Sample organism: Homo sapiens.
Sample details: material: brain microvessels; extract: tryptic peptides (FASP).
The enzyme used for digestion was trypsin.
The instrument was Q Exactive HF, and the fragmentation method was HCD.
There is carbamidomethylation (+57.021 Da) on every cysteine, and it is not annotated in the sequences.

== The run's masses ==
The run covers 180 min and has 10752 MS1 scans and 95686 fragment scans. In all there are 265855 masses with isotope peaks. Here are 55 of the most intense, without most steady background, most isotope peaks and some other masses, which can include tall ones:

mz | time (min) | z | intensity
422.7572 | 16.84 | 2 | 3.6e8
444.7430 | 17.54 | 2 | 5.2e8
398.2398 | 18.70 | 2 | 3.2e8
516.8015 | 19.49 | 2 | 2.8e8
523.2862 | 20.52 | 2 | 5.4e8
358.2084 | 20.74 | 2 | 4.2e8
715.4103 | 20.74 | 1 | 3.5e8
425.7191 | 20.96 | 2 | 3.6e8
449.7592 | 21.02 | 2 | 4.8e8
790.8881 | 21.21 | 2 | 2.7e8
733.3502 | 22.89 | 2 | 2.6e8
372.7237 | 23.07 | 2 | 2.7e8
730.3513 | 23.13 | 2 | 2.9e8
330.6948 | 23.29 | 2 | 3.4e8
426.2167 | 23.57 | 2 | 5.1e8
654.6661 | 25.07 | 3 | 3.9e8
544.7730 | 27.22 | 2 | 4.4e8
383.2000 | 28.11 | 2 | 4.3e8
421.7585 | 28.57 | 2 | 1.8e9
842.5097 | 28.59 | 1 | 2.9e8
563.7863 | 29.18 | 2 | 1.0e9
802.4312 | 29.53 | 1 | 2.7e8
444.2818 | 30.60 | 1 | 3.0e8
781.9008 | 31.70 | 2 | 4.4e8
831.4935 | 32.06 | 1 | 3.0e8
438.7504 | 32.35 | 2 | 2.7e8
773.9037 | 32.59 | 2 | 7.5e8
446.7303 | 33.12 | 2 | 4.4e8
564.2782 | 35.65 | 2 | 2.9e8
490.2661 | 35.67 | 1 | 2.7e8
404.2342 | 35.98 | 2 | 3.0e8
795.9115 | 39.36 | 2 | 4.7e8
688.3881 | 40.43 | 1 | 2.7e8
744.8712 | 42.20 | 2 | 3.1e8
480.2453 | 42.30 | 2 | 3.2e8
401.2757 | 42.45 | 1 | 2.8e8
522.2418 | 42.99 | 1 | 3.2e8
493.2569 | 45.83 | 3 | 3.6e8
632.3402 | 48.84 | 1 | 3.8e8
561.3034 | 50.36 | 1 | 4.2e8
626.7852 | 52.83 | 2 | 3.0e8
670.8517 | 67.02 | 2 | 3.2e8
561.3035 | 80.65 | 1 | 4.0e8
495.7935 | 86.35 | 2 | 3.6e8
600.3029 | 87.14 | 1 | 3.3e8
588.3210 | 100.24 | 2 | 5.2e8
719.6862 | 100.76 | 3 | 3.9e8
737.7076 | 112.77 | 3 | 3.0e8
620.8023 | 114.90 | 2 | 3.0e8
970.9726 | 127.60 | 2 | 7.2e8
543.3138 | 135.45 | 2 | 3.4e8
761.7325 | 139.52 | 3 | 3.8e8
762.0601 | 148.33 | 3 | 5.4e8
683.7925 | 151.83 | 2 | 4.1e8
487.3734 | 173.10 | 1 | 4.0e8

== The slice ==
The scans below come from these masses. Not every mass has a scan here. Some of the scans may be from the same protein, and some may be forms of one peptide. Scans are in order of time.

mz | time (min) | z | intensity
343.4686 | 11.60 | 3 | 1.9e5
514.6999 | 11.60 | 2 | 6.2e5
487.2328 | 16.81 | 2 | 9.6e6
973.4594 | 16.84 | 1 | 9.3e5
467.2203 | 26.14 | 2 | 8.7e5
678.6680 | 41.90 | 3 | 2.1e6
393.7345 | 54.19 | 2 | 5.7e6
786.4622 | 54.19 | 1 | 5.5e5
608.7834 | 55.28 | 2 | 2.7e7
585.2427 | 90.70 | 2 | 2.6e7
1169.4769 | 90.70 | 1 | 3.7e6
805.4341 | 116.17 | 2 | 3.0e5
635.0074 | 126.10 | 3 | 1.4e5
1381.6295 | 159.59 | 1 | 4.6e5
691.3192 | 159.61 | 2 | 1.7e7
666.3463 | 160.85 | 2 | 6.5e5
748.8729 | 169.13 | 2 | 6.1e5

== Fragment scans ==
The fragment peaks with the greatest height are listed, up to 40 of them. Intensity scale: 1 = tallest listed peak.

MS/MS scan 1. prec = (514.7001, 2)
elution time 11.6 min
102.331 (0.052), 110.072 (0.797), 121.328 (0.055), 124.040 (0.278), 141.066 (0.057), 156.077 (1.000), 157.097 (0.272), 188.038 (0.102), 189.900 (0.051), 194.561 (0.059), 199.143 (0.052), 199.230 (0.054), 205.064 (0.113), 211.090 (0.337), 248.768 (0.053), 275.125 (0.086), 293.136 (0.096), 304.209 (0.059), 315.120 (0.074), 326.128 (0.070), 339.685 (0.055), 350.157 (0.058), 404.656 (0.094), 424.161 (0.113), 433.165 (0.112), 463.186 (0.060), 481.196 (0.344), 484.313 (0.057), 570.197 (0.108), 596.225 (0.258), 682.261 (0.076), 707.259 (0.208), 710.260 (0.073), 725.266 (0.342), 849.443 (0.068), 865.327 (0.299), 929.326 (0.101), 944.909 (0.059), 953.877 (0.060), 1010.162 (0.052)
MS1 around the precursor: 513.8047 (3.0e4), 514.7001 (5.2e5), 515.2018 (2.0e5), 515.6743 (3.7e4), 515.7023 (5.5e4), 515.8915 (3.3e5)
Suggested sequence: VGM(+15.99)EDMGHH - 99%
Protein: Tubulointerstitial nephritis antigen-like (TINAGL1, Q9GZM7)
Annotated peaks:
- 110.072: imm H
- 156.077: y1
- 157.097: b2
- 205.064: int(GM(+15.99))
- 275.125: y2-H2O
- 293.136: y2
- 326.128: int(MGH)
- 350.157: y3
- 463.186: y4-H2O
- 481.196: y4
- 596.225: y5
- 707.259: y6-H2O
- 725.266: y6
- 865.327: y8-CH4SO
- 929.326: y8

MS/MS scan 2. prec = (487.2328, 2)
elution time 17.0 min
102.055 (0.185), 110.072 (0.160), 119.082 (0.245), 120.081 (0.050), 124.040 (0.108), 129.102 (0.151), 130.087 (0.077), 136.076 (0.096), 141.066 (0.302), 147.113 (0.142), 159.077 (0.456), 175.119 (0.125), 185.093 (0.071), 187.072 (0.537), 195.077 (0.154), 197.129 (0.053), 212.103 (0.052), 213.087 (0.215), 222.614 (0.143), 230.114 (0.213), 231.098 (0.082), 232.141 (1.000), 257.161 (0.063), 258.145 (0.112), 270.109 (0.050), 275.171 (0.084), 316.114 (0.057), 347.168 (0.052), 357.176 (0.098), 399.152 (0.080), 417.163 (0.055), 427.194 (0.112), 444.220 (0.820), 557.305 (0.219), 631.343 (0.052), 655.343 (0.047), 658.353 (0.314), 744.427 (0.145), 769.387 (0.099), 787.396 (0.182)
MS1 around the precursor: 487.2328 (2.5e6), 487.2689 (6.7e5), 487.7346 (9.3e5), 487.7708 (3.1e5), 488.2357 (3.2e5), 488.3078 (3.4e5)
Suggested sequence: GEETLPDGR - 99%
Protein: Tubulointerstitial nephritis antigen-like (TINAGL1, Q9GZM7)
Annotated peaks:
- 102.055: imm E
- 159.077: a2
- 175.119: y1
- 185.093: int(PD-CO)
- 187.072: b2
- 213.087: int(PD)
- 222.614: y4++
- 231.098: int(ET)
- 232.141: y2
- 270.109: int(PDG)
- 316.114: b3
- 347.168: y3
- 399.152: b4-H2O
- 417.163: b4
- 427.194: y4-NH3
- 444.220: y4
- 557.305: y5
- 658.353: y6
- 769.387: y7-H2O
- 787.396: y7

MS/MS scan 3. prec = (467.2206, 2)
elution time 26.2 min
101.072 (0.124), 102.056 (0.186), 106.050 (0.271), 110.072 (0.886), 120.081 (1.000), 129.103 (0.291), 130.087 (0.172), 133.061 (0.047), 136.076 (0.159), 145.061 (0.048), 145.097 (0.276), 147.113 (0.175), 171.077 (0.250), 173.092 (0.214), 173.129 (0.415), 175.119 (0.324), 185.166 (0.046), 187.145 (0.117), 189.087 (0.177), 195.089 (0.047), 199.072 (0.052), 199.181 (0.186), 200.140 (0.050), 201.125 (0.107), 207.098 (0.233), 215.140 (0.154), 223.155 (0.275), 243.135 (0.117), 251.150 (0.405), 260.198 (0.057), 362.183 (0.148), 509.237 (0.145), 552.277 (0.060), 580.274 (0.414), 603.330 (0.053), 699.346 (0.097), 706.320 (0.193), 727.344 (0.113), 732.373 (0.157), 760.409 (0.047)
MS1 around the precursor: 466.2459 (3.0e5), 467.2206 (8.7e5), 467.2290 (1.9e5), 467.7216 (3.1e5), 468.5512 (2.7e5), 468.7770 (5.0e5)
Suggested sequence: HLEEAFTS - 99%
Protein: Dolichyl-diphosphooligosaccharide--protein glycosyltransferase subunit STT3B (STT3B, Q8TCJ2)
Annotated peaks:
- 102.056: imm E
- 106.050: y1
- 110.072: imm H
- 120.081: imm F
- 189.087: y2-H2O
- 207.098: y2
- 215.140: int(LE-CO)
- 223.155: a2
- 243.135: int(LE)
- 251.150: b2
- 362.183: b3-H2O
- 509.237: b4
- 552.277: a5
- 580.274: b5
- 699.346: a6
- 727.344: b6

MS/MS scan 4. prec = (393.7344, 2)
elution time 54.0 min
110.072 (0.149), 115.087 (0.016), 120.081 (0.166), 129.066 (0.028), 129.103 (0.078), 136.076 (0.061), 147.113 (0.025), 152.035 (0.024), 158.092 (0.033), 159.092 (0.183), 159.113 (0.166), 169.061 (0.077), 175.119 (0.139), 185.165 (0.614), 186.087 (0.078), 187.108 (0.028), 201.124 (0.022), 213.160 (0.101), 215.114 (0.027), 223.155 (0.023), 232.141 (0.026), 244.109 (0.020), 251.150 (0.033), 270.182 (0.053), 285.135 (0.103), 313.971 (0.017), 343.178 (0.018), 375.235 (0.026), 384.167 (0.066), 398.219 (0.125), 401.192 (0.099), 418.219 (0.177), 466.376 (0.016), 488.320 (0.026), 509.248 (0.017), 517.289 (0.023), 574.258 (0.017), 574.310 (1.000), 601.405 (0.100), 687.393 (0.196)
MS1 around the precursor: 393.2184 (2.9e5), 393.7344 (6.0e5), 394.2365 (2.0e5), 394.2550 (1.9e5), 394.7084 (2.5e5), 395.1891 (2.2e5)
Suggested sequence: VLGVWGR - 99%
Protein: Tubulointerstitial nephritis antigen-like (TINAGL1, Q9GZM7)
Annotated peaks:
- 158.092: y1-NH3
- 159.092: imm W
- 175.119: y1
- 185.165: a2
- 213.160: b2
- 215.114: y2-NH3
- 232.141: y2
- 244.109: int(WG)
- 270.182: b3
- 343.178: int(GVW)
- 401.192: y3-NH3
- 418.219: y3
- 517.289: y4
- 574.310: y5
- 687.393: y6

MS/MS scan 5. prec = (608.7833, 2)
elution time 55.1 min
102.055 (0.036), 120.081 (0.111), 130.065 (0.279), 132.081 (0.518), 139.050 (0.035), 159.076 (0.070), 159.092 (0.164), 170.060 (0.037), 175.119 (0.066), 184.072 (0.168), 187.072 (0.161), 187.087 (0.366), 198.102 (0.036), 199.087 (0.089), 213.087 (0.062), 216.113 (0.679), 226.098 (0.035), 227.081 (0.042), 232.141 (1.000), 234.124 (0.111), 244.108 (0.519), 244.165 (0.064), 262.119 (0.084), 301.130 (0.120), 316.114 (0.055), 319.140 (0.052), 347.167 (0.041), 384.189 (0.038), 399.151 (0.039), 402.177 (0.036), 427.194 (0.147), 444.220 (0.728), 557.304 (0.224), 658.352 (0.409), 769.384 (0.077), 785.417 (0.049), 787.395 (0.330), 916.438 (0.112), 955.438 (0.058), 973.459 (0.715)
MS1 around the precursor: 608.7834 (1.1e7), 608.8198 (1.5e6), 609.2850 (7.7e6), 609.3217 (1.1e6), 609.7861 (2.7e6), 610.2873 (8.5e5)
Against scan 2, the neutral mass is about 243.10 Da heavier. Shared peaks include that scan's y1, y2, y3, y4, y5, y6 and y7.
Suggested sequence: GWGEETLPDGR - 99%
Protein: Tubulointerstitial nephritis antigen-like (TINAGL1, Q9GZM7)
Annotated peaks:
- 102.055: imm E
- 159.076: int(GE-CO)
- 159.092: imm W
- 175.119: y1
- 187.072: int(GE)
- 213.087: int(PD)
- 216.113: a2
- 226.098: b2-H2O
- 232.141: y2
- 244.108: b2
- 301.130: b3
- 316.114: int(GEE)
- 347.167: y3
- 427.194: y4-NH3
- 444.220: y4
- 557.304: y5
- 658.352: y6
- 769.384: y7-H2O
- 787.395: y7
- 916.438: y8
- 973.459: y9

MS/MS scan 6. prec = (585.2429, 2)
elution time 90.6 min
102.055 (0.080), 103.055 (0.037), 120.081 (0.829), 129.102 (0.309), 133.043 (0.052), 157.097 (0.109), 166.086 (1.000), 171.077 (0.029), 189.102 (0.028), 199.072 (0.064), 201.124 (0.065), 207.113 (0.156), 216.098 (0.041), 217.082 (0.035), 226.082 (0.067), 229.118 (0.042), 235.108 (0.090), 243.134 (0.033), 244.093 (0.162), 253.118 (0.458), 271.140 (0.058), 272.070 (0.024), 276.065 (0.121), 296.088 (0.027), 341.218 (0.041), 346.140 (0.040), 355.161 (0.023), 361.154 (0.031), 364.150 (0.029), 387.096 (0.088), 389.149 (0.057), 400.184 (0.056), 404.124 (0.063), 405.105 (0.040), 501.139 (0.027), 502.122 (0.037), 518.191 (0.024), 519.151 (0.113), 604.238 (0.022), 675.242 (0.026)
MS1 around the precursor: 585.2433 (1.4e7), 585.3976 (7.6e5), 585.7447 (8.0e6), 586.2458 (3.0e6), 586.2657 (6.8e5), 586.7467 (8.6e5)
Suggested sequence: GVNECDIESF - 99%
Protein: Tubulointerstitial nephritis antigen-like (TINAGL1, Q9GZM7)
Annotated peaks:
- 102.055: imm E
- 120.081: imm F
- 129.102: a2
- 133.043: imm C(cam)
- 157.097: b2
- 166.086: y1
- 199.072: int(ES-H2O)
- 201.124: int(DI-CO)
- 216.098: int(NE-CO)
- 217.082: int(ES)
- 226.082: int(NE-H2O)
- 229.118: int(DI)
- 235.108: y2-H2O
- 243.134: int(IE)
- 244.093: int(NE)
- 253.118: y2
- 271.140: b3
- 276.065: int(CD)
- 364.150: y3-H2O
- 387.096: int(ECD-H2O)
- 389.149: int(CDI)
- 400.184: b4
- 404.124: int(NEC)
- 405.105: int(ECD)
- 518.191: int(ECDI)
- 519.151: int(NECD)
- 675.242: b6

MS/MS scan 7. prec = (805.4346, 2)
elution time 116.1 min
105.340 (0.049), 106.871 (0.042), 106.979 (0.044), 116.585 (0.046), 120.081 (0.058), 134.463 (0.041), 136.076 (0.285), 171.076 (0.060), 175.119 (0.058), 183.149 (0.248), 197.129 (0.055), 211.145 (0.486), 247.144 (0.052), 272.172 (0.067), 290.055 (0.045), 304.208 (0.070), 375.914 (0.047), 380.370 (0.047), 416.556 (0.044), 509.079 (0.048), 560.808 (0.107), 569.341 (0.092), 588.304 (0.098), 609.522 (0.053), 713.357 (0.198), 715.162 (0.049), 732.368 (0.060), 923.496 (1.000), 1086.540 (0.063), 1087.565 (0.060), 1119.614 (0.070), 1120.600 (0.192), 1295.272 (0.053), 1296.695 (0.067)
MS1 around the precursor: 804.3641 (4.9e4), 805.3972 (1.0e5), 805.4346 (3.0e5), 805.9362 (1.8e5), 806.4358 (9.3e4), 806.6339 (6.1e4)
Suggested sequence: VDVPLYPLPTENPR - 90%
Protein: E3 ubiquitin-protein ligase NEDD4 (NEDD4, P46934)
Annotated peaks:
- 136.076: imm Y
- 175.119: y1
- 183.149: int(PL-CO)
- 197.129: int(VP)
- 211.145: int(PL)
- 272.172: y2
- 713.357: y6
- 923.496: y8
- 1296.695: y11

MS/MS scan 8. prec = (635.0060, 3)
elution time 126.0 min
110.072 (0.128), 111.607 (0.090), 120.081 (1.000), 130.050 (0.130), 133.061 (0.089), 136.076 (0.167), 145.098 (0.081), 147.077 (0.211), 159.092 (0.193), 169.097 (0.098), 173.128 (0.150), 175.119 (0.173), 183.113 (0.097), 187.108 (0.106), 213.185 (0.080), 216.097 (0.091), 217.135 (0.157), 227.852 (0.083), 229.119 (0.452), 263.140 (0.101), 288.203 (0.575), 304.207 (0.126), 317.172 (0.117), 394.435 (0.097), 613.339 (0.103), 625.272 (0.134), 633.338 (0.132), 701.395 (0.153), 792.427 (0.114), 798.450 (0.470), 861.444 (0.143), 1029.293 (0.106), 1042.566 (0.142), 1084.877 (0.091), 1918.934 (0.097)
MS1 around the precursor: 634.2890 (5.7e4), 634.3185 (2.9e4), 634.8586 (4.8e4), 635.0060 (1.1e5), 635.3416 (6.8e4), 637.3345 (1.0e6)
Suggested sequence: LDPAVHEVPFPANIDIR - 90%
Protein: GPN-loop GTPase 1 (GPN1, Q9HCN4)
Annotated peaks:
- 110.072: imm H
- 120.081: imm F
- 169.097: int(PA)
- 175.119: y1
- 229.119: b2
- 288.203: y2
- 317.172: b6++
- 633.338: b6
- 701.395: y6
- 798.450: y7
- 861.444: b8
- 1042.566: y9

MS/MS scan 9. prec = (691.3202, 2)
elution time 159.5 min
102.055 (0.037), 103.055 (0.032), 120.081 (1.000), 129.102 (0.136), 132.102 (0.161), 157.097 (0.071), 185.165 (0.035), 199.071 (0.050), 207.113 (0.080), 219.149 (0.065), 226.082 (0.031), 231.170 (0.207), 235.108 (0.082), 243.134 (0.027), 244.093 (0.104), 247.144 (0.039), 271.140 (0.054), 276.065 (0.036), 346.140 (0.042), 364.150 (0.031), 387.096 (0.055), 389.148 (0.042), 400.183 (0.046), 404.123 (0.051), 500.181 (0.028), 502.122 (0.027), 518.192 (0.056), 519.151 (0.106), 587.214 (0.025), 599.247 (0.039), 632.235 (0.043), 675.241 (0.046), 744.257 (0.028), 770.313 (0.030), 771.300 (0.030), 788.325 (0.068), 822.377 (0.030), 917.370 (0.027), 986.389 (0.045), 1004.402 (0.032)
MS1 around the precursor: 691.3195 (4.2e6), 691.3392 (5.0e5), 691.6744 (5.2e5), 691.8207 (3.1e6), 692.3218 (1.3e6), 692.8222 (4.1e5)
Relative to scan 6, the neutral mass is about 212.15 Da heavier. The peaks in common include scan 6's b2, b3, b4 and b6.
Suggested sequence: GVNECDIESFVL - 99%
Protein: Tubulointerstitial nephritis antigen-like (TINAGL1, Q9GZM7)
Annotated peaks:
- 102.055: imm E
- 120.081: imm F
- 129.102: a2
- 132.102: y1
- 157.097: b2
- 207.113: int(SF-CO)
- 219.149: int(FV-CO)
- 226.082: int(NE-H2O)
- 231.170: y2
- 235.108: int(SF)
- 243.134: int(IE)
- 244.093: int(NE)
- 247.144: int(FV)
- 271.140: b3
- 276.065: int(CD)
- 346.140: int(ESF-H2O)
- 364.150: int(ESF)
- 389.148: int(CDI)
- 400.183: b4
- 404.123: int(NEC)
- 518.192: int(ECDI)
- 519.151: int(NECD)
- 675.241: b6
- 770.313: b7-H2O
- 771.300: b7-NH3
- 788.325: b7
- 917.370: b8
- 986.389: b9-H2O
- 1004.402: b9

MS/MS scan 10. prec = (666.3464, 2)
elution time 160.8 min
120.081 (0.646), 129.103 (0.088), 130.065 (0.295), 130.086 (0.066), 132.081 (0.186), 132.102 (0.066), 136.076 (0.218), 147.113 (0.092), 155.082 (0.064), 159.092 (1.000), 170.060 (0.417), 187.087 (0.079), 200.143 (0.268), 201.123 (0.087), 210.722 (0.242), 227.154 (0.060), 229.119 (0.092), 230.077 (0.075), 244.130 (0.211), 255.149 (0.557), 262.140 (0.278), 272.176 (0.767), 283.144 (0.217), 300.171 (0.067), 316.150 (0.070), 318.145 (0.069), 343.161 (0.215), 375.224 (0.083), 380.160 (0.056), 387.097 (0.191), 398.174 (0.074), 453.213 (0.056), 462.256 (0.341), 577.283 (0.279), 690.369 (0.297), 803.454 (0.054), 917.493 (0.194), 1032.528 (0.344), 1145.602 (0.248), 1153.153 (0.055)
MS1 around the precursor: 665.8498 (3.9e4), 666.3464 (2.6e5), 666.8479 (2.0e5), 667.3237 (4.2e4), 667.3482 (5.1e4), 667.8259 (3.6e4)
Suggested sequence: WLDNILDSLDK - 99%
Protein: Protein furry homolog-like (FRYL, O94915)
Annotated peaks:
- 129.103: y1-H2O
- 130.086: y1-NH3
- 147.113: y1
- 159.092: imm W
- 201.123: int(SL)
- 229.119: int(LD)
- 230.077: int(DN)
- 244.130: y2-H2O
- 262.140: y2
- 272.176: a2
- 300.171: b2
- 316.150: int(LDS)
- 343.161: int(LDN)
- 375.224: y3
- 462.256: y4
- 577.283: y5
- 690.369: y6
- 803.454: y7
- 917.493: y8
- 1032.528: y9
- 1145.602: y10

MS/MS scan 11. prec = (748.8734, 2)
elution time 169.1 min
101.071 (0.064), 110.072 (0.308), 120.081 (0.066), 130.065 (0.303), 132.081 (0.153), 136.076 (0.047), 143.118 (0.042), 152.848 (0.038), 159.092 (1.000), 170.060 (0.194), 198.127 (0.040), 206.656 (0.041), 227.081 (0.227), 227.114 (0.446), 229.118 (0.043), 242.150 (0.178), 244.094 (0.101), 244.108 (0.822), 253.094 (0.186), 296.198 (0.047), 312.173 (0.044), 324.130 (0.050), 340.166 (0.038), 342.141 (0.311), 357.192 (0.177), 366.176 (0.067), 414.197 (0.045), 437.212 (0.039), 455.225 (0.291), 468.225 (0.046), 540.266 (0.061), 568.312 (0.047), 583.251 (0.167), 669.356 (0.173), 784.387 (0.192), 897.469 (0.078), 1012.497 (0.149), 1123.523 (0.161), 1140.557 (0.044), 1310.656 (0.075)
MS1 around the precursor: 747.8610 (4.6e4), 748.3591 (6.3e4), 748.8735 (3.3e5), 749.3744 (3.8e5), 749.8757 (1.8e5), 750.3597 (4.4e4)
Suggested sequence: WGLQDIDTIIDHA - 99%
Protein: Rab3 GTPase-activating protein non-catalytic subunit (RAB3GAP2, Q9H2M9)
Annotated peaks:
- 101.071: imm Q
- 110.072: imm H
- 159.092: imm W
- 227.114: y2
- 229.118: int(DI)
- 242.150: int(LQ)
- 244.094: int(QD)
- 244.108: b2
- 253.094: int(DH)
- 324.130: y3-H2O
- 342.141: y3
- 357.192: b3
- 366.176: int(IDH)
- 414.197: int(GLQD)
- 437.212: y4-H2O
- 455.225: y4
- 468.225: b4-NH3
- 568.312: y5
- 583.251: b5-NH3
- 669.356: y6
- 784.387: y7
- 897.469: y8
- 1012.497: y9
- 1123.523: y10-NH3
- 1140.557: y10
- 1310.656: y12

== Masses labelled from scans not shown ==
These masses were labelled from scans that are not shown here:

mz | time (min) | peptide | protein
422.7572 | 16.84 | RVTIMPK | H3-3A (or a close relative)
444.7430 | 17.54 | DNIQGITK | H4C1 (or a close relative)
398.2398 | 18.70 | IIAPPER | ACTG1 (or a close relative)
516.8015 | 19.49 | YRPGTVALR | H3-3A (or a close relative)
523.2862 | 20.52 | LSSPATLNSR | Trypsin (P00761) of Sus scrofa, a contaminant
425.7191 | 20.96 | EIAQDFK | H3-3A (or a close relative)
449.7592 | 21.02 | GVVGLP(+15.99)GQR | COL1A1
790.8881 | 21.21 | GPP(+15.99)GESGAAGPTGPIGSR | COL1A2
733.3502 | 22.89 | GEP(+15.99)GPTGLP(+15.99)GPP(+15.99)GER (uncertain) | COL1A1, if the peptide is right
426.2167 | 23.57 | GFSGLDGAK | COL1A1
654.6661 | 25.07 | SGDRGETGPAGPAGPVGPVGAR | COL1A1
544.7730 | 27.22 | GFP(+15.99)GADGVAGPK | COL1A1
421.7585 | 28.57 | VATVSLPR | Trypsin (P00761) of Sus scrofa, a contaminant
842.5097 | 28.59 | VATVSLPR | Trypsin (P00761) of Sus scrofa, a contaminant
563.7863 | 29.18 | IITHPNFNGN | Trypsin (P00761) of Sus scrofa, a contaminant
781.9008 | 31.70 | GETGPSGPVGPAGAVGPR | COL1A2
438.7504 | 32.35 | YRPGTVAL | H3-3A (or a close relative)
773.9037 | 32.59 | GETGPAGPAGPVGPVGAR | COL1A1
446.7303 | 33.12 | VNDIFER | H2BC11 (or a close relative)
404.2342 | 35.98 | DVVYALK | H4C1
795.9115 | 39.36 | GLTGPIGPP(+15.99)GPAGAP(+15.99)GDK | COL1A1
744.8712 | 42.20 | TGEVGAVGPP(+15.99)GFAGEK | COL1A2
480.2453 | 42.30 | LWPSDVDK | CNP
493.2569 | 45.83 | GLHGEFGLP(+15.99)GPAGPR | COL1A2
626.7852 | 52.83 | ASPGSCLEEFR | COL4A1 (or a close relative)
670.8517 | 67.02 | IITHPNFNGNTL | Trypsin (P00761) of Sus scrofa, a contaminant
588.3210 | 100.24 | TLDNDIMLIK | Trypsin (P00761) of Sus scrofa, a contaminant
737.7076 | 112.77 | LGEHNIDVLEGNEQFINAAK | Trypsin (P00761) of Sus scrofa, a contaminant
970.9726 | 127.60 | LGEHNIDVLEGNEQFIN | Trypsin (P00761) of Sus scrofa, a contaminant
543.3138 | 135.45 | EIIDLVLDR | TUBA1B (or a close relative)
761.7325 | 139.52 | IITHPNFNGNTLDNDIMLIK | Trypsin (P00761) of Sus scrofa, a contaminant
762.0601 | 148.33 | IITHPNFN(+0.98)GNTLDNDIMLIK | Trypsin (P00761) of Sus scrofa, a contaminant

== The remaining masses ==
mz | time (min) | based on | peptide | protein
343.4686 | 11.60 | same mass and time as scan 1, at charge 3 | VGM(+15.99)EDMGHH | TINAGL1
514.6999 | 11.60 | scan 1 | VGM(+15.99)EDMGHH | TINAGL1
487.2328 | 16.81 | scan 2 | GEETLPDGR | TINAGL1
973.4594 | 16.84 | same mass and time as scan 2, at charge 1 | GEETLPDGR | TINAGL1
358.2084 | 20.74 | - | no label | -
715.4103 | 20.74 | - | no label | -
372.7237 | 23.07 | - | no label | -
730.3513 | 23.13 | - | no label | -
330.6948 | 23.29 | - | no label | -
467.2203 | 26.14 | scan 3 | HLEEAFTS | STT3B
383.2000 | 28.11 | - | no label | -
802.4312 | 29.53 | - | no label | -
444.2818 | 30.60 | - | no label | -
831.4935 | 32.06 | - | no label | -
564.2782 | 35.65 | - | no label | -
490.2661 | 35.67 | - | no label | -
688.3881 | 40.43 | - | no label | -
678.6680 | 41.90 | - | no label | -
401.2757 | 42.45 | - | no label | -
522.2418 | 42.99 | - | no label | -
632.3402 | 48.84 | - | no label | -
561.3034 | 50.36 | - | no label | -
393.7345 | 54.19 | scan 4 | VLGVWGR | TINAGL1
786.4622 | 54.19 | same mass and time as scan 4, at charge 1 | VLGVWGR | TINAGL1
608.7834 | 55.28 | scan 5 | GWGEETLPDGR | TINAGL1
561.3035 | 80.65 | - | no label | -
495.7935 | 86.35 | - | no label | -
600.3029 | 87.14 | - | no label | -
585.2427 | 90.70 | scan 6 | GVNECDIESF | TINAGL1
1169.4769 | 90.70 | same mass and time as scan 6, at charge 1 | GVNECDIESF | TINAGL1
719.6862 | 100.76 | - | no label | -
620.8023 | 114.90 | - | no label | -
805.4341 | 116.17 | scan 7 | VDVPLYPLPTENPR | NEDD4
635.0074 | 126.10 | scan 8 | LDPAVHEVPFPANIDIR | GPN1
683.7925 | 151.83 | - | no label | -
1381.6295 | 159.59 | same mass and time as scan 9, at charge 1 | GVNECDIESFVL | TINAGL1
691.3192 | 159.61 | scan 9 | GVNECDIESFVL | TINAGL1
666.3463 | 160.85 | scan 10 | WLDNILDSLDK | FRYL
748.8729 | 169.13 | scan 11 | WGLQDIDTIIDHA | RAB3GAP2
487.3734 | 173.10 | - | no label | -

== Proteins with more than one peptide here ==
- Scans 1, 2, 4, 5, 6 and 9: 6 peptides of Tubulointerstitial nephritis antigen-like (TINAGL1, Q9GZM7). These scans cover residues 406-416 and 442-467 of its 467 residues.